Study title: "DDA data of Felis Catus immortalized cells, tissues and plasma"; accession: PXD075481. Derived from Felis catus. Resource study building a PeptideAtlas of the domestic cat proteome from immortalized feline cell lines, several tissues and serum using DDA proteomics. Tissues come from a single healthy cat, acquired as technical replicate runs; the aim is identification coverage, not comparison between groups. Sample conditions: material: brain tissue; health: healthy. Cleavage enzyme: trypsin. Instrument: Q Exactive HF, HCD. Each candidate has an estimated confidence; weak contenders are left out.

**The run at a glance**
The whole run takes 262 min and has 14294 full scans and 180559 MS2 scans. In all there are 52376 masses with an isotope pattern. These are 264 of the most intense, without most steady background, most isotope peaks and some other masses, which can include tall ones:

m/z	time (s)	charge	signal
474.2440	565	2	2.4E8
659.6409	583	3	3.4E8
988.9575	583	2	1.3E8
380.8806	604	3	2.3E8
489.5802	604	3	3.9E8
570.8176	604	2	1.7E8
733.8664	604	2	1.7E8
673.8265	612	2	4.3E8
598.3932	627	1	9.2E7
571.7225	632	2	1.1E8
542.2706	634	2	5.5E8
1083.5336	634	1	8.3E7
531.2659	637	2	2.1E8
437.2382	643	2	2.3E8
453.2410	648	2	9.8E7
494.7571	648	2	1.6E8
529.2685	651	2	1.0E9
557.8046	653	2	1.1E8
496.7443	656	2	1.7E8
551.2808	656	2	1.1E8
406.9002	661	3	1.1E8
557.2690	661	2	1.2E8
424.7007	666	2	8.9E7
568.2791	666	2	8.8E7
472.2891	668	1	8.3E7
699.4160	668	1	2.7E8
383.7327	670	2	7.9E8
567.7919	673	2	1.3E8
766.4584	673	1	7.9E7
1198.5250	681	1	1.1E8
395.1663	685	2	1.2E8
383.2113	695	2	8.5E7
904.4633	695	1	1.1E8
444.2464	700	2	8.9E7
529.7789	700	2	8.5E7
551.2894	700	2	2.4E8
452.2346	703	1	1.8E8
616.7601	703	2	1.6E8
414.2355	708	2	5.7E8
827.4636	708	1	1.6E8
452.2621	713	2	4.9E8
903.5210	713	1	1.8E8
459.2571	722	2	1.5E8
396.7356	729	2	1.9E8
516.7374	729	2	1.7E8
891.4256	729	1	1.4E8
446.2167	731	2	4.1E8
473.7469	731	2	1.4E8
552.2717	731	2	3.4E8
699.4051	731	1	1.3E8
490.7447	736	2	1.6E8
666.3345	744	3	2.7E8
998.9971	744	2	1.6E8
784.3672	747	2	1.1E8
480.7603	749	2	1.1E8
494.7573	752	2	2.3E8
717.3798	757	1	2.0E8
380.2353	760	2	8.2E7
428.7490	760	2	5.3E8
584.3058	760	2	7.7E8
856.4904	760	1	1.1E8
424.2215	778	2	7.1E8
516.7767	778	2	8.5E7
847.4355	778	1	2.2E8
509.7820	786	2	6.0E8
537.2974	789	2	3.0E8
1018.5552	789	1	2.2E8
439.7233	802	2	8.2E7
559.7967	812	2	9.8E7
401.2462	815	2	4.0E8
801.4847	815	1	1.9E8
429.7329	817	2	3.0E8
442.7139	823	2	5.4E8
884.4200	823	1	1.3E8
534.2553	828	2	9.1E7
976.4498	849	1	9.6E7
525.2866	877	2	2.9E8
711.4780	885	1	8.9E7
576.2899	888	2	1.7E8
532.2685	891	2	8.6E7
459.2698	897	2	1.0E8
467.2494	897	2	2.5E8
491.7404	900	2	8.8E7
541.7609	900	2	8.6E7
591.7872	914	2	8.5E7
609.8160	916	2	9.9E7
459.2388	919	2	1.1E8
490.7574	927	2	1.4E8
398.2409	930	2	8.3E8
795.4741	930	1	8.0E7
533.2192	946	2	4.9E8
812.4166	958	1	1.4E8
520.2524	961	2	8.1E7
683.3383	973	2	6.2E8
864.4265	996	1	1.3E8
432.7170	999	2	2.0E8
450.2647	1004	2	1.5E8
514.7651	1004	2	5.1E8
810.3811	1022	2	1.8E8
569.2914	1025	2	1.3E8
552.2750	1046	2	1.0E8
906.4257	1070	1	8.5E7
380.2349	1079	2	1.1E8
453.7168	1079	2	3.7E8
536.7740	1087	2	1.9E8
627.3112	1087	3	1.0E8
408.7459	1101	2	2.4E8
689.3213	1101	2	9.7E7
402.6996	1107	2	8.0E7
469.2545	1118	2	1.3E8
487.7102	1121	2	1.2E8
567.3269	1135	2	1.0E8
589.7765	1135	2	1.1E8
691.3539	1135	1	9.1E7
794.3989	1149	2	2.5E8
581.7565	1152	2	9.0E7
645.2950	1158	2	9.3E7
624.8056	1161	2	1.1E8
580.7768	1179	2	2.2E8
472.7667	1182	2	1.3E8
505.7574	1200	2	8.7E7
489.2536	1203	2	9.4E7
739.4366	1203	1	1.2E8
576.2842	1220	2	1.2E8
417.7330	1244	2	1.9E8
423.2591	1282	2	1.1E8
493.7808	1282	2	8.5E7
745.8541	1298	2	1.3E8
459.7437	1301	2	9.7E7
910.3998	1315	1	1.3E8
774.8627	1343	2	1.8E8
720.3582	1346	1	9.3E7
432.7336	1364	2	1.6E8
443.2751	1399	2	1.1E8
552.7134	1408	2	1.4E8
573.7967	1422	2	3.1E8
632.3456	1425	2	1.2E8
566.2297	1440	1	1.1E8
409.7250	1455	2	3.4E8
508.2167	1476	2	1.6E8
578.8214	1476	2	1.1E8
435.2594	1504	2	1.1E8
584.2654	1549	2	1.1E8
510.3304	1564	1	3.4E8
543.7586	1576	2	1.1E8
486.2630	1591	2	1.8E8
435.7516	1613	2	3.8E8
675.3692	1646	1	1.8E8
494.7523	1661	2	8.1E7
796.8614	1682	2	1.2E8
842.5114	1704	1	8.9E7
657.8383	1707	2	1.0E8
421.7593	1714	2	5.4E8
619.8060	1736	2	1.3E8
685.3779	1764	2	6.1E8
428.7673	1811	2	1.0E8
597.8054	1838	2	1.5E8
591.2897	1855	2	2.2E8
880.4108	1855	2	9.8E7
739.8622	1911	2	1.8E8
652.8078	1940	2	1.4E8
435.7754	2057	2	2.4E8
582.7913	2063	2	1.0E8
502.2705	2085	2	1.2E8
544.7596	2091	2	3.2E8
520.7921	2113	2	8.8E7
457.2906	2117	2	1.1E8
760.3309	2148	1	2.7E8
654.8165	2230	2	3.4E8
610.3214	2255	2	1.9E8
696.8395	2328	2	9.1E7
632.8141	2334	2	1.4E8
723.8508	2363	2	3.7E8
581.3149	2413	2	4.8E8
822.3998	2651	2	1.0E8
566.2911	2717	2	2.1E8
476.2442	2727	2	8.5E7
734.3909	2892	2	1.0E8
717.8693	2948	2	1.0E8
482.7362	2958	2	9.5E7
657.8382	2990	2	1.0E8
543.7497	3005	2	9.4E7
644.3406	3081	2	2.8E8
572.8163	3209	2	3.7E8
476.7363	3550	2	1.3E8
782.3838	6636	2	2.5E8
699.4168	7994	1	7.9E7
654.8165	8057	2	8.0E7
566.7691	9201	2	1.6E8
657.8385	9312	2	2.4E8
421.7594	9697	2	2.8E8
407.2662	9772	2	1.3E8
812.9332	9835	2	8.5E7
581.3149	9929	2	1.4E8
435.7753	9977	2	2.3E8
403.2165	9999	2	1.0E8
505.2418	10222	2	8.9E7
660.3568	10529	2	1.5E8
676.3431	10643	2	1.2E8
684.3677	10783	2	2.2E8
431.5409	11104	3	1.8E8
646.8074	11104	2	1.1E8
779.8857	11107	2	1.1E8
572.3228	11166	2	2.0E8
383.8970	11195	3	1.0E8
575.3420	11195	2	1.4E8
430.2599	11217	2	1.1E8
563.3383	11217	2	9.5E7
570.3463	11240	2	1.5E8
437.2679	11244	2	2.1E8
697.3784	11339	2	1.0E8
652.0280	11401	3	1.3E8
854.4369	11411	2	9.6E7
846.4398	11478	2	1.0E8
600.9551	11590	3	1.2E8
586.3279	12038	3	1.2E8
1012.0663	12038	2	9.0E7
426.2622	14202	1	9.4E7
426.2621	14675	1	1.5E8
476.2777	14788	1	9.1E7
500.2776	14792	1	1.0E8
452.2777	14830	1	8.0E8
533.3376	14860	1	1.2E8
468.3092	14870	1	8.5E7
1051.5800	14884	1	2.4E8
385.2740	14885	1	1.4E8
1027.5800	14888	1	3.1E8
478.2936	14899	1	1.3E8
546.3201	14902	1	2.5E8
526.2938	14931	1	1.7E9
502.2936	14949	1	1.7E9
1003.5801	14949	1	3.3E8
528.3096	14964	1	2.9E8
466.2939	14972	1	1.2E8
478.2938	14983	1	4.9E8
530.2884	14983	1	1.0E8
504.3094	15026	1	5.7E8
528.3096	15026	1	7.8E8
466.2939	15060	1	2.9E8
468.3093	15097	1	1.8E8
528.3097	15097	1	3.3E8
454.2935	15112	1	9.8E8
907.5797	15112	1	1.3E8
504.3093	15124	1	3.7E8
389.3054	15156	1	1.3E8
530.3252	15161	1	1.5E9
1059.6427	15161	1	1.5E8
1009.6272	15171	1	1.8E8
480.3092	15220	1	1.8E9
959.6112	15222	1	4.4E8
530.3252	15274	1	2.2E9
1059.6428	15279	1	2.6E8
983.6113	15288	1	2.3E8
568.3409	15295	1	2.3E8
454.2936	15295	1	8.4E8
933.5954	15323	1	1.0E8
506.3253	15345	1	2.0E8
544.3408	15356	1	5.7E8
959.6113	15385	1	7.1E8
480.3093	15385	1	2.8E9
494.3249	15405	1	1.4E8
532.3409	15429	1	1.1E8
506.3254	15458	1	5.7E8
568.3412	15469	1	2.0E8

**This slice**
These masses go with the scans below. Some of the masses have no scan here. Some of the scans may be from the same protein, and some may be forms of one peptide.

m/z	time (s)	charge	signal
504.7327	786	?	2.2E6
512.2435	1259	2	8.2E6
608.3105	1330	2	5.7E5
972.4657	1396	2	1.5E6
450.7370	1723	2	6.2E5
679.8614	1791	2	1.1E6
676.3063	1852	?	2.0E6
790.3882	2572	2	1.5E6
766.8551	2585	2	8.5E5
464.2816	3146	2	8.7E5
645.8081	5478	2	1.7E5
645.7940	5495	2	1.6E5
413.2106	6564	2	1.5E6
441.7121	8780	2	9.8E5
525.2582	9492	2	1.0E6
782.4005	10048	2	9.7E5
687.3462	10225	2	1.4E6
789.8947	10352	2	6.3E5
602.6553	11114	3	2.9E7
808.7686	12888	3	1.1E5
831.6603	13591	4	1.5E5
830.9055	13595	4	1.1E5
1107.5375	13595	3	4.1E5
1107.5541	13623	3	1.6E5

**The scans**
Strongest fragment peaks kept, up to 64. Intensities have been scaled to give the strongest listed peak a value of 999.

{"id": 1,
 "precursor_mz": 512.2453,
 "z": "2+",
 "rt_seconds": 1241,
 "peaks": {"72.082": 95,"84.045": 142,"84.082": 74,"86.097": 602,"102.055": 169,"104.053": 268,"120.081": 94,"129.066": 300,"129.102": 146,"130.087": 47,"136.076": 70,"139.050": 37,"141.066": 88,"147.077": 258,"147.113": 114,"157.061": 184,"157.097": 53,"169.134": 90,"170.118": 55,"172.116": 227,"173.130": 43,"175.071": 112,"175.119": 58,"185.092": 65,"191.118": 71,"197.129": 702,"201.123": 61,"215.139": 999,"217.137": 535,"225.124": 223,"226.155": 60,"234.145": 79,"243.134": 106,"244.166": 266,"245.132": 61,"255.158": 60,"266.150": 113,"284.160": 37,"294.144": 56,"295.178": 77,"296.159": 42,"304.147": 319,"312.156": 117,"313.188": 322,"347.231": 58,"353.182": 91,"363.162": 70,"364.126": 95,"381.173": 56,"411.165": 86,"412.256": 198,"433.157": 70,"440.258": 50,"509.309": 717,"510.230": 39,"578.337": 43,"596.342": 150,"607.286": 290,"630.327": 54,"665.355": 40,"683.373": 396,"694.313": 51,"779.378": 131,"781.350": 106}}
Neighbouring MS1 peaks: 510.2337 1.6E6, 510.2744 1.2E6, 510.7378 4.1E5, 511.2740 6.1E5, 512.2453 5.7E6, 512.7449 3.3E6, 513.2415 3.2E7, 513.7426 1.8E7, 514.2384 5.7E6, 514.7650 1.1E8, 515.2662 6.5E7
Likeliest peptide: MLSSEELSK
Match probability: 90%
Source protein: Eukaryotic translation initiation factor 4 gamma 1 (EIF4G1, A0ABI7YJP0)
Peak assignments: imm(E-18) = 84.045, imm(K-17) = 84.082, imm(L/I) = 86.097, imm(E) = 102.055, imm(M) = 104.053, y1-18 = 129.102, y1-17 = 130.087, y1 = 147.113, a2 = 217.137, y2 = 234.145, b2 = 245.132, y3 = 347.231, y7 = 779.378

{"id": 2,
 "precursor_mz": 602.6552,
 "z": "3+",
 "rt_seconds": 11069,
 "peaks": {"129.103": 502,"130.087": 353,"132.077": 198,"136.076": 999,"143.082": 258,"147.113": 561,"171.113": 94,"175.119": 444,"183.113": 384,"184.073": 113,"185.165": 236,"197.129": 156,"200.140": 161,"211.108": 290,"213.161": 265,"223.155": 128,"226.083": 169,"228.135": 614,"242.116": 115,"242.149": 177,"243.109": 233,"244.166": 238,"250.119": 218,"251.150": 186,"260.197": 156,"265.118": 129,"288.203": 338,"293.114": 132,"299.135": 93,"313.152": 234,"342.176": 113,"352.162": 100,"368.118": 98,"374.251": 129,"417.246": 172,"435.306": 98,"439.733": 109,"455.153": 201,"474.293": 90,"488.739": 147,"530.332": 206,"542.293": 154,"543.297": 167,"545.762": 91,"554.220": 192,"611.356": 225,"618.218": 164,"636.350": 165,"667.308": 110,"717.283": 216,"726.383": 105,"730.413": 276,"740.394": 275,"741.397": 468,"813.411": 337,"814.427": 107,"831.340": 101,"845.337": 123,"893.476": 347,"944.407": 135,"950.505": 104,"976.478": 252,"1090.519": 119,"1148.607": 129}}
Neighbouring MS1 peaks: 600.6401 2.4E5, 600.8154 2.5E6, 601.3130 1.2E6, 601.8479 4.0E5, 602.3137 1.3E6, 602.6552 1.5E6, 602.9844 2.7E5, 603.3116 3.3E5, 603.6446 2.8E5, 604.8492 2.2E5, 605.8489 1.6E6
Likeliest peptide: VFEPKLNYSDHDVIK as its M+2 isotope
Match probability: 99%
Source protein: AP-2 complex subunit mu (AP2M1, A0ABI7Z592)
Peak assignments: y1-18 = 129.103, y1-17 = 130.087, imm(Y) = 136.076, y1 = 147.113, y2 = 260.197, internal HDV = 352.162, internal DHD = 368.118, internal SDHD = 455.153, y4 = 474.293, y8^2 = 488.739, y9^2 = 545.762, y5 = 611.356, y6 = 726.383, y7 = 813.411, y8 = 976.478, y9 = 1090.519

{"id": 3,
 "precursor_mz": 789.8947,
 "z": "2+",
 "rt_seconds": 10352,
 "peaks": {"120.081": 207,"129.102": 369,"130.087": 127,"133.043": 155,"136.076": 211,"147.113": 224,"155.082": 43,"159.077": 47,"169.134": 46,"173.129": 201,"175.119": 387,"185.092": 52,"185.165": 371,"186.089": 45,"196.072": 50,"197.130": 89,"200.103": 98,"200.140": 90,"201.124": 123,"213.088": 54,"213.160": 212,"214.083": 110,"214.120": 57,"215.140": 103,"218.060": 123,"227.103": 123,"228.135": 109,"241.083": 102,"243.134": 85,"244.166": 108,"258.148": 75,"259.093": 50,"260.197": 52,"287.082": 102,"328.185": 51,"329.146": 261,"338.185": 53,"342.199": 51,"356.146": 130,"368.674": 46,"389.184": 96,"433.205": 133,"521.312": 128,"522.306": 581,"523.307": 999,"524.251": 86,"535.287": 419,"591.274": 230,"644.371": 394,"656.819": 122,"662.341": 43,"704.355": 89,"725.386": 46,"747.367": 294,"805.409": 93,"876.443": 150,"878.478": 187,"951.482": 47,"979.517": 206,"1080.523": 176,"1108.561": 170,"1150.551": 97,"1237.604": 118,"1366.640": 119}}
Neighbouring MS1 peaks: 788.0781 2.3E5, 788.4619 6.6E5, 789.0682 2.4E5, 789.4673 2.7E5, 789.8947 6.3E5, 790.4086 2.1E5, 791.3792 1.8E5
Likeliest peptide: VLEEETSFPLTTGR
Match probability: 90%
Source protein: Phosphodiesterase (PDE2A, A0ABI7ZMG5)
Peak assignments: imm(F) = 120.081, y1 = 175.119, a2 = 185.165, b2 = 213.160, b3 = 342.199, internal TSFP = 433.205, y6 = 644.371, y8 = 878.478, y9 = 979.517, y10 = 1108.561, y11 = 1237.604, y12 = 1366.640

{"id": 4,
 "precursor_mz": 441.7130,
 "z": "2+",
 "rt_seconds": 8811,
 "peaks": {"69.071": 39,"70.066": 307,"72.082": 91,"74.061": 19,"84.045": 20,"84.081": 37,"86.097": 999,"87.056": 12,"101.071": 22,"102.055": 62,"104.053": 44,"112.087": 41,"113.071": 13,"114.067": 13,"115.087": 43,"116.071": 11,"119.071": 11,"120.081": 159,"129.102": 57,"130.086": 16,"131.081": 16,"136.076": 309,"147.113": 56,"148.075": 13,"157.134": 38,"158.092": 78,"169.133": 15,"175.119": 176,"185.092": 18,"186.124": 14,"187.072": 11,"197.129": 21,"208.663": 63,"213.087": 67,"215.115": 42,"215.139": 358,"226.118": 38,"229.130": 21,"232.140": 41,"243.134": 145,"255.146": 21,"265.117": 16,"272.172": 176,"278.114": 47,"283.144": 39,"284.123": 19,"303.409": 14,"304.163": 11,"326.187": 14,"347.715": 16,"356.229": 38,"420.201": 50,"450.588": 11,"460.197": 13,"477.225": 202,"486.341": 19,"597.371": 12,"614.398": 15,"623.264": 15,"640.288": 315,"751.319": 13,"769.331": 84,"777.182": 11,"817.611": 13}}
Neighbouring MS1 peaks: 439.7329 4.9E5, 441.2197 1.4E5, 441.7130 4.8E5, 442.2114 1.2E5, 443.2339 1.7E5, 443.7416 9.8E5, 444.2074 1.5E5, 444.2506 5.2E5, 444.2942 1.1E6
Likeliest peptide: IEYGGMGR
Match probability: 99%
Source protein: Carboxymethylenebutenolidase homolog (CMBL, A0ABI7ZC23)
Peak assignments: imm(E-18) = 84.045, imm(L/I) = 86.097, imm(E) = 102.055, imm(M) = 104.053, imm(R-17) = 112.087, imm(Y) = 136.076, y1-17 = 158.092, y1 = 175.119, y2-17 = 215.115, a2 = 215.139, y2 = 232.140, b2 = 243.134, internal YGG = 278.114, y4 = 420.201, y5-17 = 460.197, y5 = 477.225, y6-17 = 623.264, y6 = 640.288, y7-18 = 751.319, y7 = 769.331

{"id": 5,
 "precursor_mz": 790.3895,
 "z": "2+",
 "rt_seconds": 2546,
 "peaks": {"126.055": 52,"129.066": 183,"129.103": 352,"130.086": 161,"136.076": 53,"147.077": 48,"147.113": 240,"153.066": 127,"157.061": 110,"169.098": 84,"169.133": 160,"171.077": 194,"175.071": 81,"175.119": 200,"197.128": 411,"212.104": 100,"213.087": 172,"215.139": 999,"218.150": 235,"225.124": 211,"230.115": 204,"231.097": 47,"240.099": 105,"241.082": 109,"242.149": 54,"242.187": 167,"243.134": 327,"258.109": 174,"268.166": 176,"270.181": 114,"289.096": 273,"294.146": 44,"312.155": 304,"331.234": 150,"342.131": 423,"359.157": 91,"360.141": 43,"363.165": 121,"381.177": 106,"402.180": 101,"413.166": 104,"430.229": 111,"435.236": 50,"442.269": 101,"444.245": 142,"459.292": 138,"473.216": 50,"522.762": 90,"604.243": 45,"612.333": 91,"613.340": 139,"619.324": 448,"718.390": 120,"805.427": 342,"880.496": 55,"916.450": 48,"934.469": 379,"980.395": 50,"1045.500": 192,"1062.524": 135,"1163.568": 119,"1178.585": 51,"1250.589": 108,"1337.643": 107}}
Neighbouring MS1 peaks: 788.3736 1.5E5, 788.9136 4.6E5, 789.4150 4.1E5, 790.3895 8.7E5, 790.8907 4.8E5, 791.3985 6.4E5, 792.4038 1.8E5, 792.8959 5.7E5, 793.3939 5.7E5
Likeliest peptide: ELSSTQESVC(+57.02)QLAK
Match probability: 99%
Source protein: Huntingtin interacting protein 1 (HIP1, A0ABI7WAI4)
Peak assignments: y1-18 = 129.103, y1-17 = 130.086, internal SS-28 = 147.077, y1 = 147.113, internal SS-18 = 157.061, internal SS = 175.071, internal TQ-18 = 212.104, a2 = 215.139, y2 = 218.150, b2-18 = 225.124, internal TQ = 230.115, internal QE-18 = 240.099, internal QL = 242.149, b2 = 243.134, internal QE = 258.109, internal C(+57.02)Q = 289.096, b3-18 = 312.155, y3 = 331.234, internal TQE = 359.157, internal C(+57.02)QL = 402.180, y4-17 = 442.269, y4 = 459.292, internal C(+57.02)QLA = 473.216, y9-18^2 = 522.762, y5 = 619.324, y6 = 718.390, y7 = 805.427, y8-18 = 916.450, y8 = 934.469, y9-17 = 1045.500, y9 = 1062.524, y10 = 1163.568, y11 = 1250.589, y12 = 1337.643

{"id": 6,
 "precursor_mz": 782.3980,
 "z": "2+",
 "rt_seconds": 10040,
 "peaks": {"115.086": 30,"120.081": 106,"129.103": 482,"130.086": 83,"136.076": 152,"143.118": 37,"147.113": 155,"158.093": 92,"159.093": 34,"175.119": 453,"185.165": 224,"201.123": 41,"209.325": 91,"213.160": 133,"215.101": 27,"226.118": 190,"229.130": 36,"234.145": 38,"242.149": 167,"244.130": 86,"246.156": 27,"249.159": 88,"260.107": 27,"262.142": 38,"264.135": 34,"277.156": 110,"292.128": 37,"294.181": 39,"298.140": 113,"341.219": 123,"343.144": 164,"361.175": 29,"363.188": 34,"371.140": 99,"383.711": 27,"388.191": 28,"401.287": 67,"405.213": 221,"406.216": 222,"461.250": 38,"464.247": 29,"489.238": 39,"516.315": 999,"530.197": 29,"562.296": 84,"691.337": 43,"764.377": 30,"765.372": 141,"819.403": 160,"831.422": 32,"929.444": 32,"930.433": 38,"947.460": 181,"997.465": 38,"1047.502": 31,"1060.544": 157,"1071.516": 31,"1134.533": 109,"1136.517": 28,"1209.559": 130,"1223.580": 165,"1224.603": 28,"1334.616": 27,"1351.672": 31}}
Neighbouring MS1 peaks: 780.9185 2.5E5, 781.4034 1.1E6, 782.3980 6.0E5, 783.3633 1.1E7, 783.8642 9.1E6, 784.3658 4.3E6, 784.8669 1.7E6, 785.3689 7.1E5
Likeliest peptide: VLQYLQQETQASR
Match probability: 85%
Source protein: Phosphodiesterase (PDE2A, A0ABI7ZMG5)
Peak assignments: imm(Y) = 136.076, y1-17 = 158.093, y1 = 175.119, a2 = 185.165, b2 = 213.160, b3 = 341.219, internal LQY = 405.213, y4 = 461.250, y5 = 562.296, y6 = 691.337, y7 = 819.403, y8-18 = 929.444, y8-17 = 930.433, y8 = 947.460, y9 = 1060.544, y11-17 = 1334.616, y11 = 1351.672

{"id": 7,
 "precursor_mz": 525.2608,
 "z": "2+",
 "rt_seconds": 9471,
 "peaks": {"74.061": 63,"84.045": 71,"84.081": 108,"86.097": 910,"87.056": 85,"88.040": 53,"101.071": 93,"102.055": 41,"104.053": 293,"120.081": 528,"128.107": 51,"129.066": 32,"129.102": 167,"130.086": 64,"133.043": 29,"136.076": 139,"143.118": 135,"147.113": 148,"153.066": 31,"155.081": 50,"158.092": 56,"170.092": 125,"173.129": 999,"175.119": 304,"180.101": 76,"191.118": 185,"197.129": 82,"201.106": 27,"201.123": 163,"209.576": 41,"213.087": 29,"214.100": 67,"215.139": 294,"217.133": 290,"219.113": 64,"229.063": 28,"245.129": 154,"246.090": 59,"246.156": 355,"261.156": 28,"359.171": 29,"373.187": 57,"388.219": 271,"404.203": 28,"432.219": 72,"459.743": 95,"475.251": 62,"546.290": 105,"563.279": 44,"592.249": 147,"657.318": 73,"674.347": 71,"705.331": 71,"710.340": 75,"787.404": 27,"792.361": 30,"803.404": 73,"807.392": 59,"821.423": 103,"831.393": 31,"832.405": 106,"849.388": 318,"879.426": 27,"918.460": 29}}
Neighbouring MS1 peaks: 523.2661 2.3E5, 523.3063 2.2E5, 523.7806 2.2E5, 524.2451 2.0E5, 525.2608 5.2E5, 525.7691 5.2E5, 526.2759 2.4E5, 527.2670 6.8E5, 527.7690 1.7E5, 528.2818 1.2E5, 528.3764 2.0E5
Likeliest peptide: MPFQASPGSK
Match probability: 99%
Source protein: Methyl-CpG-binding protein 2 (MECP2, A0ABI7VSL7)
Peak assignments: imm(Q-17) = 84.045, imm(K-17) = 84.081, imm(Q) = 101.071, imm(M) = 104.053, imm(F) = 120.081, y1-18 = 129.102, y1-17 = 130.086, y1 = 147.113, a2 = 201.106, internal PFQ = 373.187, y4 = 388.219, y9^2 = 459.743, y5 = 475.251, y6 = 546.290, y7-17 = 657.318, y7 = 674.347, y8-18 = 803.404, y8 = 821.423, y9 = 918.460

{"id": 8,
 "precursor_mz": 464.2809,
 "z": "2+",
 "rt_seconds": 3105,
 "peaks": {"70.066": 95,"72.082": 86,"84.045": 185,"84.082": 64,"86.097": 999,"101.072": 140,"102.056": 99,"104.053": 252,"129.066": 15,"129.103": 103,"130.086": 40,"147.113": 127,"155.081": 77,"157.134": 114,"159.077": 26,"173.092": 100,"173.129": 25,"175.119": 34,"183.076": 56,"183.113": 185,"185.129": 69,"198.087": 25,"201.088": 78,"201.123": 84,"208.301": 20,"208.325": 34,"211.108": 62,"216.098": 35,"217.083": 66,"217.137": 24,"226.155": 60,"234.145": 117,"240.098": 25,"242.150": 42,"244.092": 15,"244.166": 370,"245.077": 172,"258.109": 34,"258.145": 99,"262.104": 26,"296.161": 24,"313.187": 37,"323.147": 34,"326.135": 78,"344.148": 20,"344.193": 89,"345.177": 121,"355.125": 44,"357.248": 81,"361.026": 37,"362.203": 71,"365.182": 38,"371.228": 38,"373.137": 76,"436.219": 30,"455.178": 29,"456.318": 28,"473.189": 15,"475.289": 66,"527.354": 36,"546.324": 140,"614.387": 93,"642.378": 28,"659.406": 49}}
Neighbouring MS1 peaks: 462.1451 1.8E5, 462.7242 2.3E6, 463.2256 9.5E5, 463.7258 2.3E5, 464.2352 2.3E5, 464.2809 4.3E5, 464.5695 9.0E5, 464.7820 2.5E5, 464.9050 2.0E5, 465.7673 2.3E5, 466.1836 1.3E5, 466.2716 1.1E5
Likeliest peptide: EALSAVLPK
Match probability: 99%
Source protein: Phosphodiesterase (PDE2A, A0ABI7ZMG5)
Peak assignments: imm(P) = 70.066, imm(V) = 72.082, imm(E-18) = 84.045, imm(K-17) = 84.082, imm(L/I) = 86.097, a1 = 102.056, y1-18 = 129.103, y1-17 = 130.086, y1 = 147.113, internal AL-28 = 157.134, internal SA = 159.077, a2 = 173.092, internal LS-28 = 173.129, b2-18 = 183.076, internal LS-18 = 183.113, internal AL = 185.129, b2 = 201.088, internal LS = 201.123, y2-18 = 226.155, y2 = 244.166, internal SAV = 258.145, b3-18 = 296.161, y3 = 357.248, internal LSAV = 371.228, y4 = 456.318, y5 = 527.354, y6 = 614.387

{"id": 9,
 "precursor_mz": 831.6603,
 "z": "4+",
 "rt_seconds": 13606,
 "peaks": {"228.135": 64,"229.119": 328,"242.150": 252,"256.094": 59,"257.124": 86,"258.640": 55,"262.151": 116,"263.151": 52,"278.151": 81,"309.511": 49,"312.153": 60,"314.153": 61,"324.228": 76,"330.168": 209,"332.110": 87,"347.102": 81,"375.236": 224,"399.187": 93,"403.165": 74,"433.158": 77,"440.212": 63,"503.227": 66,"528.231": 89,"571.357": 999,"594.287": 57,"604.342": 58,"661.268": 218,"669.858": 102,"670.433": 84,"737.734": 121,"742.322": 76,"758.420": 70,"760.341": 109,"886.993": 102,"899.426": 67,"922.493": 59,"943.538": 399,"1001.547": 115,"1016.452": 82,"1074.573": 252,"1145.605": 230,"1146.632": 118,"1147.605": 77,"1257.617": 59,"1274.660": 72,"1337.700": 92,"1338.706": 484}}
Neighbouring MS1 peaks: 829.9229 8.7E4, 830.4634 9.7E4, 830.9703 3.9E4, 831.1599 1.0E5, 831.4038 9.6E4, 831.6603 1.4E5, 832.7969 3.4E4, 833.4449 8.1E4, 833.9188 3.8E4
Likeliest peptide: DLTSEDVQQLQSMLGC(+57.02)ELQAMLC(+57.02)VPVISR as its M+3 isotope
Match probability: 70%
Not ruled out: DLTSEDVQQLQSMLGC(+57.02)ELQ(+0.98)AMLC(+57.02)VPVISR as its M+2 isotope (confidence 15%)
Either deamidation, or the instrument picked a heavier isotope.
Source protein: Phosphodiesterase (PDE2A, A0ABI7ZMG5)
Peak assignments for the leading candidate: internal VQ = 228.135, b2 = 229.119, internal QL = 242.150, internal QQ = 257.124, y2 = 262.151, b3-18 = 312.153, b3 = 330.168, internal SED = 332.110, internal GC(+57.02)E = 347.102, y3 = 375.236, b4-18 = 399.187, internal C(+57.02)EL = 403.165, internal TSED = 433.158, b5-18 = 528.231, y5 = 571.357, b6 = 661.268, y6 = 670.433, b7-18 = 742.322, b7 = 760.341, y8 = 943.538, b9 = 1016.452, y9 = 1074.573, y10 = 1145.605, b11 = 1257.617

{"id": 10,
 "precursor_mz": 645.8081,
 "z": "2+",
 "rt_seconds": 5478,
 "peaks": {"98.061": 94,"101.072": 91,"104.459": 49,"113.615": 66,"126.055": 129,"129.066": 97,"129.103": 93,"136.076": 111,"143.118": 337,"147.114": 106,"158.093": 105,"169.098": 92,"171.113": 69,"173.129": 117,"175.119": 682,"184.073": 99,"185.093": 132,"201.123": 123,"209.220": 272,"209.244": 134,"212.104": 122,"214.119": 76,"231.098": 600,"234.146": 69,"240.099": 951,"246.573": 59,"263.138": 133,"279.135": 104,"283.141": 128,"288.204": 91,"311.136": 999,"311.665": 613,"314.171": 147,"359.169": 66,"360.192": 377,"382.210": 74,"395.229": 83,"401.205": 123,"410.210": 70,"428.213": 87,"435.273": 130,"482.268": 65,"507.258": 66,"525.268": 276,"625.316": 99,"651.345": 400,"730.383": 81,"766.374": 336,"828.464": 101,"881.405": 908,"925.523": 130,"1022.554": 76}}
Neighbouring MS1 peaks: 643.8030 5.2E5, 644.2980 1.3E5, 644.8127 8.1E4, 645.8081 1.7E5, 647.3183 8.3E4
Likeliest peptide: (-17.03)-QQAVDDSEFLR
Match probability: 99%
Source protein: Huntingtin interacting protein 1 (HIP1, A0ABI7WAI4)
Peak assignments: imm(Q) = 101.072, internal AV-28 = 143.118, y1-17 = 158.093, internal AV = 171.113, y1 = 175.119, a2 = 212.104, b2 = 240.099, a3 = 283.141, y2 = 288.204, b3 = 311.136, a4 = 382.210, b4 = 410.210, y3 = 435.273, y5 = 651.345, y6 = 766.374, y7 = 881.405

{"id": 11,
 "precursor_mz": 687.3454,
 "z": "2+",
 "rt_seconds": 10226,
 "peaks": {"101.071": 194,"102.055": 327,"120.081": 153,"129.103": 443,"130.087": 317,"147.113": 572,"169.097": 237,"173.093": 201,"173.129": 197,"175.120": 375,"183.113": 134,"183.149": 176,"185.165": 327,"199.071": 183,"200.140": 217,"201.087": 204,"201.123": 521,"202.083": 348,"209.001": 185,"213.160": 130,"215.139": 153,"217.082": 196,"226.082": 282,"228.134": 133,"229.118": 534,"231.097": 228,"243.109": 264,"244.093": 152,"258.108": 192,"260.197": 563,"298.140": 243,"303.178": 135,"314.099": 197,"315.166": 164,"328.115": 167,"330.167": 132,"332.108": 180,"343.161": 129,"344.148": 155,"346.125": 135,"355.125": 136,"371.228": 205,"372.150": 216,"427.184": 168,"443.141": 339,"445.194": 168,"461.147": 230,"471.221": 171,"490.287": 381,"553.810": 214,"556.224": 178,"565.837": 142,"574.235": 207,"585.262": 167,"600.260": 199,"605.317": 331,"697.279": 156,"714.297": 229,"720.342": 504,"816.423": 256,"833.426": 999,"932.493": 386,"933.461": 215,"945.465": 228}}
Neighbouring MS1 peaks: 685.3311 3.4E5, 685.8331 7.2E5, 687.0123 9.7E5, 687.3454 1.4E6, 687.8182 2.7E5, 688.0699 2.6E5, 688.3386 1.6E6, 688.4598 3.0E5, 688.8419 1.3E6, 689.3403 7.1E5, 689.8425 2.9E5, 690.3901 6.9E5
Likeliest peptide: VSELEAELAEQR
Match probability: 90%
Source protein: Huntingtin interacting protein 1 (HIP1, A0ABI7WAI4)
Peak assignments: imm(Q) = 101.071, imm(E) = 102.055, b2-18 = 169.097, y1 = 175.120, b3-18 = 298.140, y2 = 303.178, y7 = 816.423, y8 = 945.465
Further peaks fit a co-eluting peptide: VENQENVSNLVIDDTELK/3 at m/z 687.01, with y1 = 147.113, b2 = 229.118, y2 = 260.197, b3 = 343.161, b4 = 471.221, y4 = 490.287, b5 = 600.260, y5 = 605.317, y6 = 720.342, y7 = 833.426, y8 = 932.493

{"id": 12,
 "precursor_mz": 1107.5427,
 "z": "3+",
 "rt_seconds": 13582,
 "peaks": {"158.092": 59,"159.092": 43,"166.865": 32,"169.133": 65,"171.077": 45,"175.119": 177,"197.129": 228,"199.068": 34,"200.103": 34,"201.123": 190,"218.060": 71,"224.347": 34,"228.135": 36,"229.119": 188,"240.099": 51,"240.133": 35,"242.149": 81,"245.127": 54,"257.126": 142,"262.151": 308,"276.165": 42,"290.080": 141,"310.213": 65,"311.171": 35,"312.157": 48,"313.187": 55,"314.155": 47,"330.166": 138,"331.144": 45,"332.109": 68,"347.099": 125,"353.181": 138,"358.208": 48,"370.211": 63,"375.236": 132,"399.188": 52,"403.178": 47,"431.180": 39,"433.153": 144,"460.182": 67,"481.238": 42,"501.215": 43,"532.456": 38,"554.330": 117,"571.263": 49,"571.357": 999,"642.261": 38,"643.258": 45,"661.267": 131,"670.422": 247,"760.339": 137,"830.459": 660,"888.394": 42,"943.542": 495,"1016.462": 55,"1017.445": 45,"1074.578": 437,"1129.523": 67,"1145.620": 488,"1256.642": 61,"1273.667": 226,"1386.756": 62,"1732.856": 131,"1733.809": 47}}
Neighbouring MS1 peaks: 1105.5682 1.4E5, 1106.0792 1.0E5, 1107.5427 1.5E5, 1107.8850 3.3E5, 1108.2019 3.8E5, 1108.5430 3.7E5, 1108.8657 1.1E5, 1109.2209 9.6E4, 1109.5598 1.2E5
Likeliest peptide: DLTSEDVQQLQSMLGC(+57.02)ELQAMLC(+57.02)VPVISR
Match probability: 99%
Source protein: Phosphodiesterase (PDE2A, A0ABI7ZMG5)
Peak assignments: y1-17 = 158.092, internal VP-28 = 169.133, y1 = 175.119, internal VP = 197.129, internal QA = 200.103, a2 = 201.123, internal GC(+57.02) = 218.060, internal VQ = 228.135, b2 = 229.119, internal QL = 242.149, y2-17 = 245.127, internal QQ = 257.126, y2 = 262.151, internal C(+57.02)E = 290.080, internal PVI = 310.213, b3-18 = 312.157, internal LQA = 313.187, b3 = 330.166, internal LGC(+57.02) = 331.144, internal SED = 332.109, y3-17 = 358.208, internal QQL = 370.211, y3 = 375.236, b4-18 = 399.188, internal SEDV = 431.180, y5-17 = 554.330, y5 = 571.357, b6-18 = 643.258, b6 = 661.267, y6 = 670.422, b7 = 760.339, y7 = 830.459, b8 = 888.394, y8 = 943.542, b9 = 1016.462, y9 = 1074.578, y10 = 1145.620, y11-17 = 1256.642, y11 = 1273.667, y12 = 1386.756, y15 = 1732.856

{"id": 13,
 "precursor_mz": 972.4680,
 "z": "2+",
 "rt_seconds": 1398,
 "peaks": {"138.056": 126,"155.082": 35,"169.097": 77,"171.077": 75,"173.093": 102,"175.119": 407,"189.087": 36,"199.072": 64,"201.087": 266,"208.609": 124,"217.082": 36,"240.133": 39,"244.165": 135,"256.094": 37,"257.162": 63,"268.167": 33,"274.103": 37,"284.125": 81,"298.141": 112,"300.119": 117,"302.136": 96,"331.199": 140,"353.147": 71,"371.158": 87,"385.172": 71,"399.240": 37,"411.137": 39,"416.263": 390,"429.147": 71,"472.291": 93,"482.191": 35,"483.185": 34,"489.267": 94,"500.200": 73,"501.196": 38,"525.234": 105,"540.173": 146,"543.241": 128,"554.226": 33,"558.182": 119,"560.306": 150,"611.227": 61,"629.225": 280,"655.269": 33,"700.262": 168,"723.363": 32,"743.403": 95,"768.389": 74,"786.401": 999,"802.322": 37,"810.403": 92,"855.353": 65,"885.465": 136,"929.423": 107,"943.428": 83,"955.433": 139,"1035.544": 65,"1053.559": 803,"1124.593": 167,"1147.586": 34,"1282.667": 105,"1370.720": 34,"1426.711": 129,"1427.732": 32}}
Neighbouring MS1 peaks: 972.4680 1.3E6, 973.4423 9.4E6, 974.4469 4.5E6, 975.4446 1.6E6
Likeliest peptide: AETSEGSGTAPAVPEASASPK
Match probability: 99%
Source protein: Methyl-CpG-binding protein 2 (MECP2, A0ABI7VSL7)
Peak assignments: internal AP = 169.097, internal TS-18 = 171.077, a2 = 173.093, internal TS = 189.087, internal SE-18 = 199.072, b2 = 201.087, internal SE = 217.082, internal APA = 240.133, y2 = 244.165, internal SEG-18 = 256.094, internal PAV = 268.167, internal SEG = 274.103, b3-18 = 284.125, internal PEA = 298.141, b3 = 302.136, y3 = 331.199, b4-18 = 371.158, internal PEAS = 385.172, y5 = 489.267, b5-18 = 500.200, internal PEASAS = 543.241, y6 = 560.306, y8-18 = 768.389, y8 = 786.401, b9-18 = 802.322, y9 = 885.465, y11-18 = 1035.544, y11 = 1053.559, y12 = 1124.593, y14 = 1282.667, y16 = 1426.711

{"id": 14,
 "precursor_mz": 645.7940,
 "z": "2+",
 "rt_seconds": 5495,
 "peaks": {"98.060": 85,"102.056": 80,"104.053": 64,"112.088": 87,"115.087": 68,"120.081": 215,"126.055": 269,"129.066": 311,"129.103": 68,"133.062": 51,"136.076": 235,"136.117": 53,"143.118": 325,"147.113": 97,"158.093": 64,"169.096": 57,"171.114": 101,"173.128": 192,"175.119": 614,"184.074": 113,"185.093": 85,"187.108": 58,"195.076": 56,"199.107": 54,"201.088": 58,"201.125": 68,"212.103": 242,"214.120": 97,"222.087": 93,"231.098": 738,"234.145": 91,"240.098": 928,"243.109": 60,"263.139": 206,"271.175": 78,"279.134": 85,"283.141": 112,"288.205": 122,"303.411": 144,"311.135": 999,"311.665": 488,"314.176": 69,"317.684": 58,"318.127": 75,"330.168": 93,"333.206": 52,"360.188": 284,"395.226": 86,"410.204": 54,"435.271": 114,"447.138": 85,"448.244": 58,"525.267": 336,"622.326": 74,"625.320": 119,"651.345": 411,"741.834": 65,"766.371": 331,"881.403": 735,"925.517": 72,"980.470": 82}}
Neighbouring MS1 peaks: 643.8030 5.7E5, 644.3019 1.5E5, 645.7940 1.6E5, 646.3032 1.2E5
The same precursor as scan 10 and at about the same time. The peaks in common include that scan's b3, b4, y1, y2, y3, y5, y6 and y7.
Likeliest peptide: (-17.03)-QQAVDDSEFLR
Match probability: 90%
Source protein: Huntingtin interacting protein 1 (HIP1, A0ABI7WAI4)
Peak assignments: imm(E) = 102.056, imm(R-17) = 112.088, imm(F) = 120.081, internal AV-28 = 143.118, y1-17 = 158.093, internal AV = 171.114, y1 = 175.119, a2 = 212.103, b2-18 = 222.087, b2 = 240.098, y2-17 = 271.175, a3 = 283.141, y2 = 288.205, b3 = 311.135, b4 = 410.204, y3 = 435.271, internal DDSE = 447.138, y5 = 651.345, y6 = 766.371, y7 = 881.403, y8 = 980.470

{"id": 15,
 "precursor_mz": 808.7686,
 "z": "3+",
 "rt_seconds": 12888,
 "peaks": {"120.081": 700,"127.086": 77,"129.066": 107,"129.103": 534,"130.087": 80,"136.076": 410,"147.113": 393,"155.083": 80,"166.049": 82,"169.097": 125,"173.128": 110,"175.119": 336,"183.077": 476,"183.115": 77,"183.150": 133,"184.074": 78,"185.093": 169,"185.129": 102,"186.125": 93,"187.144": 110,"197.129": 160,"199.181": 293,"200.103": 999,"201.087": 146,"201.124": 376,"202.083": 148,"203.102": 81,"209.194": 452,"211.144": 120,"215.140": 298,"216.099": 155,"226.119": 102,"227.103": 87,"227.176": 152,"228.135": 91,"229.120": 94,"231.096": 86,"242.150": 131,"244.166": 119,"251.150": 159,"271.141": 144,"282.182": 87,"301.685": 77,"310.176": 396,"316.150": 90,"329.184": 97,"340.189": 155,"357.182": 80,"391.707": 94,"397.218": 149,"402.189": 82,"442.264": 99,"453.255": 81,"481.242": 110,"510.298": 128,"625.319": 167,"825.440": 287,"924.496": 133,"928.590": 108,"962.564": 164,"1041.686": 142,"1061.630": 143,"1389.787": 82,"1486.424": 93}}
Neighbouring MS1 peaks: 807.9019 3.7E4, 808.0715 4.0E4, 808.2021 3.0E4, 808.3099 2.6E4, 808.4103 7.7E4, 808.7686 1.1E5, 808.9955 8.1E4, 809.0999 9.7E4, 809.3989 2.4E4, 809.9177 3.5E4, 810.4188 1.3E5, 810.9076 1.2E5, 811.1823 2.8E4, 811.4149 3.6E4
Likeliest peptide: AQAETIVSALTTLSNVSLDSIYK
Match probability: 90%
Source protein: Coiled-coil domain containing 90B (CCDC90B, A0ABI7ZD83)
Peak assignments: y1-18 = 129.103, y1-17 = 130.087, imm(Y) = 136.076, y1 = 147.113, b2-17 = 183.077, b2 = 200.103, b3 = 271.141, y2 = 310.176, internal SLD = 316.150, y4 = 510.298, y5 = 625.319, y7 = 825.440, y8 = 924.496

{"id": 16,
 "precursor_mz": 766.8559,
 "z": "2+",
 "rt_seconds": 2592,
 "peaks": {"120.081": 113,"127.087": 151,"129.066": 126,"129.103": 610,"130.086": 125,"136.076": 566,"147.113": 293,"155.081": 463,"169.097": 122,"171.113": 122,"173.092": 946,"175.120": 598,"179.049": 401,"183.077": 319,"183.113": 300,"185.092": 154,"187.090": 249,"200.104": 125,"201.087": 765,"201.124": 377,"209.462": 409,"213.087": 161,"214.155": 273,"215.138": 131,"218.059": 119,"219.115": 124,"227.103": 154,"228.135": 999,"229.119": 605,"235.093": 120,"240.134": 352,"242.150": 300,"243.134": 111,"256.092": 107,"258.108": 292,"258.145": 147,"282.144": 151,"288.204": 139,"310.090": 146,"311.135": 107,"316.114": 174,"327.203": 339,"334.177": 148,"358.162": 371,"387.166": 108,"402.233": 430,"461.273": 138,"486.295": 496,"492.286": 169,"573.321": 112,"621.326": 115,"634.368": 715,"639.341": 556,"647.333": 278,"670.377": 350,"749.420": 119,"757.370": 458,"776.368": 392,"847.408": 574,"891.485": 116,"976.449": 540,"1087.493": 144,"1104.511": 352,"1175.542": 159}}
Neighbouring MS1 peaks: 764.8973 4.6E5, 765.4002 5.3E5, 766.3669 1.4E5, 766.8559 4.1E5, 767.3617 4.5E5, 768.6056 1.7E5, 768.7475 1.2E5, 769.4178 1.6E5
Likeliest peptide: LDEAQEAEC(+57.02)QALR
Match probability: 99%
Source protein: Serine/threonine-protein kinase TAO3 (TAOK3, A0ABI7Z9D4)
Peak assignments: y1 = 175.120, a2 = 201.124, b2 = 229.119, y2 = 288.204, internal DEA = 316.114, b3 = 358.162, y5 = 647.333, y6 = 776.368, y7 = 847.408, y8 = 976.449, y9-17 = 1087.493, y9 = 1104.511, y10 = 1175.542

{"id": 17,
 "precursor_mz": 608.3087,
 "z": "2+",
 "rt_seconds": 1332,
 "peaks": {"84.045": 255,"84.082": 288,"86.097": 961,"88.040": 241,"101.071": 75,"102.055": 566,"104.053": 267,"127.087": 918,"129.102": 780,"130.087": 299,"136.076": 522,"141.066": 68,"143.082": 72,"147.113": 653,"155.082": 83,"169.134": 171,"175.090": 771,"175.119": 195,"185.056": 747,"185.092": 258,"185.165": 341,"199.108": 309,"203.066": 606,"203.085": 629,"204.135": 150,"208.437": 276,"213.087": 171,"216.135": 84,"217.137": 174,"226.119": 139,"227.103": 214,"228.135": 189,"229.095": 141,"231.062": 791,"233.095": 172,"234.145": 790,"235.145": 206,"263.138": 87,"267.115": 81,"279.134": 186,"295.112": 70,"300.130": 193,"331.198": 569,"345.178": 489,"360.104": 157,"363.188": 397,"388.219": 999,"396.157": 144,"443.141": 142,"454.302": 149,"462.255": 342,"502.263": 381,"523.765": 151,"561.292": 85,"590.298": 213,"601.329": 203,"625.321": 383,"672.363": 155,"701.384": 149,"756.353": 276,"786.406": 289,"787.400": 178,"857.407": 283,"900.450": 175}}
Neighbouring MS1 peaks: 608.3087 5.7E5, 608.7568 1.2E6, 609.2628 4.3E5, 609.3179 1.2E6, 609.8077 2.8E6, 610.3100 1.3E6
Likeliest peptide: AMLNNAVNPSGK
Match probability: 99%
Source protein: Protein HTATIP2 (HTATIP2, A0ABI7Z7N9)
Peak assignments: imm(K-17) = 84.082, imm(L/I) = 86.097, imm(M) = 104.053, y1-18 = 129.102, y1-17 = 130.087, y1 = 147.113, a2 = 175.090, b2 = 203.085, y2 = 204.135, internal NNA = 300.130, y4 = 388.219, y5 = 502.263, y6 = 601.329, y7 = 672.363, y8 = 786.406, y9 = 900.450

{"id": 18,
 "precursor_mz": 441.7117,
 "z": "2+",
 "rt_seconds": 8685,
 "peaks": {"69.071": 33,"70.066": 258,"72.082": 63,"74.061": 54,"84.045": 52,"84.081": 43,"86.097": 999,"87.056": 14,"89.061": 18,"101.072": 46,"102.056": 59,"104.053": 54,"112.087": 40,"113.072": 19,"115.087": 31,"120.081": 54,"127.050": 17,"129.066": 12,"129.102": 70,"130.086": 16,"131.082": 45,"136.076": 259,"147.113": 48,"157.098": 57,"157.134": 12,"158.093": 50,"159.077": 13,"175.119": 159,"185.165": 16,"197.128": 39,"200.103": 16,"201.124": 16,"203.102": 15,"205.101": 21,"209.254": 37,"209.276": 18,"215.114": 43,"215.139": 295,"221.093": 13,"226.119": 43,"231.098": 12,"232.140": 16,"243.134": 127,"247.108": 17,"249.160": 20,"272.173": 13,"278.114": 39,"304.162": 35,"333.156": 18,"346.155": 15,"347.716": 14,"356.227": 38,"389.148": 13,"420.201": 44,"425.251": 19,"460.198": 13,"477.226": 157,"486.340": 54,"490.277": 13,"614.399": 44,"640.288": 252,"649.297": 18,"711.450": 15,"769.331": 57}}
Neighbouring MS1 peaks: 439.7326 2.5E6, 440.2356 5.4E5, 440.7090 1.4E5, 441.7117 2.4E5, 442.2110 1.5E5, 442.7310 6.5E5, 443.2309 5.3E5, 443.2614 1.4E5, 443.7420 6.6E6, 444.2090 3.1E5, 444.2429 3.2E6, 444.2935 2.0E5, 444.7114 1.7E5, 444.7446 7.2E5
Same precursor as scan 4, but 2 min earlier. Shared peaks include scan 4's b2, y1, y2, y4, y5, y6 and y7.
Likeliest peptide: IEYGGMGR
Match probability: 99%
Source protein: Carboxymethylenebutenolidase homolog (CMBL, A0ABI7ZC23)
Peak assignments: imm(E-18) = 84.045, imm(L/I) = 86.097, imm(E) = 102.056, imm(M) = 104.053, imm(R-17) = 112.087, imm(Y) = 136.076, y1-17 = 158.093, y1 = 175.119, y2-17 = 215.114, a2 = 215.139, internal YG = 221.093, y2 = 232.140, b2 = 243.134, internal YGG = 278.114, y3-17 = 346.155, y4 = 420.201, y5-17 = 460.198, y5 = 477.226, y6 = 640.288, y7 = 769.331

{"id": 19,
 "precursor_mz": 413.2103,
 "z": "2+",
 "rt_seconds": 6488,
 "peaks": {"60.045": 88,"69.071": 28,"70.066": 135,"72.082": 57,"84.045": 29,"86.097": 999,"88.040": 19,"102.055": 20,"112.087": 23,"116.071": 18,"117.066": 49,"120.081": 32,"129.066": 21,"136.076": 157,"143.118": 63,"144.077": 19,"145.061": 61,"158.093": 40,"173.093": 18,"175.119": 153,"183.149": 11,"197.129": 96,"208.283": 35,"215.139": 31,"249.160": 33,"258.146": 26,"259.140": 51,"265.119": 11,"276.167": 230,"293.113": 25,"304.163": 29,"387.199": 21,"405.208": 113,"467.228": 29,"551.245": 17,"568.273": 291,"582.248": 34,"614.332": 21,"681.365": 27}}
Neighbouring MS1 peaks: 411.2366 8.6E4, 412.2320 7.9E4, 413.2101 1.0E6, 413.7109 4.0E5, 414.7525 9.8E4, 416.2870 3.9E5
Likeliest peptide: SGIYETR
Match probability: 99%
Source protein: AP-2 complex subunit mu (AP2M1, A0ABI7Z592)
Peak assignments: a1 = 60.045, imm(E-18) = 84.045, imm(L/I) = 86.097, imm(E) = 102.055, imm(R-17) = 112.087, a2 = 117.066, imm(Y) = 136.076, b2 = 145.061, y1-17 = 158.093, y1 = 175.119, b3 = 258.146, y2-17 = 259.140, internal YE-28 = 265.119, y2 = 276.167, internal YE = 293.113, y3-18 = 387.199, y3 = 405.208, y4-17 = 551.245, y4 = 568.273

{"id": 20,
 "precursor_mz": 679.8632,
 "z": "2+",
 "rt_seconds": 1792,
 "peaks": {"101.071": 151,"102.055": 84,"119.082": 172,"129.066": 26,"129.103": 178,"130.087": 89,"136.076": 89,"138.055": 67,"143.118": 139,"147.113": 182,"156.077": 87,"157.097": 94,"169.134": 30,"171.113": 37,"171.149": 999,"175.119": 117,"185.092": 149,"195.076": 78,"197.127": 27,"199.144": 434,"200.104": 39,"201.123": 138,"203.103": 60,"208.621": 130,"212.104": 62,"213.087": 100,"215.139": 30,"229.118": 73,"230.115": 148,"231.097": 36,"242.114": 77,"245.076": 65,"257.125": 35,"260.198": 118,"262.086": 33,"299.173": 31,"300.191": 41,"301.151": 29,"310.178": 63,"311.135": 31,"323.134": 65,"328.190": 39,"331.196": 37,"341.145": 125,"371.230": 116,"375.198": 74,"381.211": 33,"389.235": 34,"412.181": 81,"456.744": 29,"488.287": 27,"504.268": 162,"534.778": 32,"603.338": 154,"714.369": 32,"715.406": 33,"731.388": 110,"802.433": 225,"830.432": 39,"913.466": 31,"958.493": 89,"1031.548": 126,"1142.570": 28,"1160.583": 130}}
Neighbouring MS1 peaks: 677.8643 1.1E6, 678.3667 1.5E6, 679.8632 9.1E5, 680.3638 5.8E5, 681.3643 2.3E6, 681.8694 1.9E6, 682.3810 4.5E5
Likeliest peptide: VVETQAQVDELK
Match probability: 99%
Source protein: Vesicle-associated membrane protein 7 (VAMP7, A0ABI7VRH0)
Peak assignments: imm(Q) = 101.071, imm(E) = 102.055, y1-18 = 129.103, y1-17 = 130.087, y1 = 147.113, a2 = 171.149, b2 = 199.144, internal QA = 200.104, internal VE-28 = 201.123, internal ET-28 = 203.103, internal TQ-18 = 212.104, internal ET-18 = 213.087, internal VE = 229.118, internal TQ = 230.115, internal ET = 231.097, internal DE = 245.076, y2 = 260.198, internal AQV = 299.173, a3 = 300.191, internal TQA = 301.151, b3-18 = 310.178, b3 = 328.190, y3-18 = 371.230, y3 = 389.235, y8-18^2 = 456.744, y4 = 504.268, y5 = 603.338, y6-17 = 714.369, y6 = 731.388, y7 = 802.433, y8-17 = 913.466, y9 = 1031.548, y10-18 = 1142.570, y10 = 1160.583

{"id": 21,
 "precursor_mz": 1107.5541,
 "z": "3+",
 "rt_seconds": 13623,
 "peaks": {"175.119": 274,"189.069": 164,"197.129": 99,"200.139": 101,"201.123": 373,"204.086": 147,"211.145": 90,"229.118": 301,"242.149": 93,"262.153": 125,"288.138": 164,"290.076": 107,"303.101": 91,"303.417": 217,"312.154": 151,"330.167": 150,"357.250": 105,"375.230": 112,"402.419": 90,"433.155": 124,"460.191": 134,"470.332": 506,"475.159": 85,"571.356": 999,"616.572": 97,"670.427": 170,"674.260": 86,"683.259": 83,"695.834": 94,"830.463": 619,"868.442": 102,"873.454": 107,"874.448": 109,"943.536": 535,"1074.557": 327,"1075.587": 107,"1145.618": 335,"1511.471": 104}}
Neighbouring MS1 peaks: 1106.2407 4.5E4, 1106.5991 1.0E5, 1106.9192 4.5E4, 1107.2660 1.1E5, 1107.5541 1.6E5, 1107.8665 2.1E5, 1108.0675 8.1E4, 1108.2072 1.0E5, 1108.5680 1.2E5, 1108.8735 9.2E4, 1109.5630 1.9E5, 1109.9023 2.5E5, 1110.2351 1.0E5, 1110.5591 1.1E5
The same precursor as scan 12. Recurring here: scan 12's y1, y2, y3, y5, y6, y7, y8 and y10.
Likeliest peptide: DLTSEDVQQLQSMLGC(+57.02)ELQAMLC(+57.02)VPVISR
Match probability: 90%
Source protein: Phosphodiesterase (PDE2A, A0ABI7ZMG5)
Peak assignments: y1 = 175.119, internal VP = 197.129, a2 = 201.123, b2 = 229.118, internal QL = 242.149, y2 = 262.153, b3-18 = 312.154, b3 = 330.167, y3 = 375.230, internal TSED = 433.155, y5 = 571.356, y6 = 670.427, y7 = 830.463, y8 = 943.536, y10 = 1145.618

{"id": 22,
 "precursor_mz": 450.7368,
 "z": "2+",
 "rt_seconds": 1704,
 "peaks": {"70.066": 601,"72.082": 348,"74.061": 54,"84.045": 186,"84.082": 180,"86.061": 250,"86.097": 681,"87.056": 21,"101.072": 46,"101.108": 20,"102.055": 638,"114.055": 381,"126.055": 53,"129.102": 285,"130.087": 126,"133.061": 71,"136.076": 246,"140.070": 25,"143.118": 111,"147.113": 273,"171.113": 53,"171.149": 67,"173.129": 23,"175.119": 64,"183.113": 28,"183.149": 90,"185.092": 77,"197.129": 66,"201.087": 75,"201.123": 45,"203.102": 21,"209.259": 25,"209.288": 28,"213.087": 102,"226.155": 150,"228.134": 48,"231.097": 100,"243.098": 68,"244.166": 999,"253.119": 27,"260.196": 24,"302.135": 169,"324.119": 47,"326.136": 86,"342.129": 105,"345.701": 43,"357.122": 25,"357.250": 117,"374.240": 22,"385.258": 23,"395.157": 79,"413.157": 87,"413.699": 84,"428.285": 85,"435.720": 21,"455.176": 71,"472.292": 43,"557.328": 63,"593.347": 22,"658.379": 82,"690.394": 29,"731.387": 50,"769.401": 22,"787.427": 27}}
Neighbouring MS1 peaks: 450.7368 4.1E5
Likeliest peptide: (+42.01)-AETEALPK
Match probability: 99%
Source protein: Protein HTATIP2 (HTATIP2, A0ABI7Z7N9)
Peak assignments: imm(P) = 70.066, imm(T) = 74.061, imm(E-18) = 84.045, imm(K-17) = 84.082, a1 = 86.061, imm(L/I) = 86.097, imm(K) = 101.108, imm(E) = 102.055, b1 = 114.055, y1-18 = 129.102, y1-17 = 130.087, y1 = 147.113, internal EA = 201.087, internal ET-28 = 203.102, internal ET-18 = 213.087, y2-18 = 226.155, internal ET = 231.097, b2 = 243.098, y2 = 244.166, internal TEA = 302.135, b3-18 = 326.136, y3 = 357.250, y4 = 428.285, b4-18 = 455.176, y5 = 557.328, y6 = 658.379, y7-18 = 769.401, y7 = 787.427

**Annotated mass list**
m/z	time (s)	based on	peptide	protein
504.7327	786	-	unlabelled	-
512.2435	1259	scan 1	MLSSEELSK	EIF4G1
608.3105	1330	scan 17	AMLNNAVNPSGK	HTATIP2
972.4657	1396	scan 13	AETSEGSGTAPAVPEASASPK	MECP2
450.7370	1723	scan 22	(+42.01)-AETEALPK	HTATIP2
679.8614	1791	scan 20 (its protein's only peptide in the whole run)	VVETQAQVDELK	VAMP7 (rests on one peptide)
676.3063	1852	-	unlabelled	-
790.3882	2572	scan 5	ELSSTQESVC(+57.02)QLAK	HIP1
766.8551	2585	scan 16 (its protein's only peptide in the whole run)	LDEAQEAEC(+57.02)QALR	TAOK3 (rests on one peptide)
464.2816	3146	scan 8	EALSAVLPK	PDE2A
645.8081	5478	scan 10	(-17.03)-QQAVDDSEFLR	HIP1
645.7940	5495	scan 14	(-17.03)-QQAVDDSEFLR	HIP1
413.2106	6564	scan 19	SGIYETR	AP2M1
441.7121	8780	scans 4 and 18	IEYGGMGR	CMBL
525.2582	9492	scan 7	MPFQASPGSK	MECP2
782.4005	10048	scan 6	VLQYLQQETQASR	PDE2A
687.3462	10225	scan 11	VSELEAELAEQR	HIP1
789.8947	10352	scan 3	VLEEETSFPLTTGR	PDE2A
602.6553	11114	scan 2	VFEPKLNYSDHDVIK as its M+2 isotope	AP2M1
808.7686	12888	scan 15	AQAETIVSALTTLSNVSLDSIYK	CCDC90B
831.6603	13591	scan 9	DLTSEDVQQLQSMLGC(+57.02)ELQAMLC(+57.02)VPVISR as its M+3 isotope (uncertain)	PDE2A
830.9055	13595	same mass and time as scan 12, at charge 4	DLTSEDVQQLQSMLGC(+57.02)ELQAMLC(+57.02)VPVISR	PDE2A
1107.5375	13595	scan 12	DLTSEDVQQLQSMLGC(+57.02)ELQAMLC(+57.02)VPVISR	PDE2A
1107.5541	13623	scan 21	DLTSEDVQQLQSMLGC(+57.02)ELQAMLC(+57.02)VPVISR	PDE2A

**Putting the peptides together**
- Scans 2 and 19: 2 peptides of AP-2 complex subunit mu (AP2M1, A0ABI7Z592). These scans cover residues 408-422 and 430-436 of its 437 residues.
- Scans 3, 6, 8, 9, 12 and 21: 4 peptides of Phosphodiesterase (PDE2A, A0ABI7ZMG5). These scans cover residues 69-77, 249-261, 283-296 and 311-339 of its 926 residues.
- Scans 5, 10, 11 and 14: 3 peptides of Huntingtin interacting protein 1 (HIP1, A0ABI7WAI4). These scans cover residues 409-420, 424-434 and 604-617 of its 1036 residues.
- Scans 7 and 13: 2 peptides of Methyl-CpG-binding protein 2 (MECP2, A0ABI7VSL7). These scans cover residues 74-94 and 236-245 of its 497 residues.
- Scans 17 and 22: 2 peptides of Protein HTATIP2 (HTATIP2, A0ABI7Z7N9). These scans cover residues 52-59 and 259-270 of its 292 residues.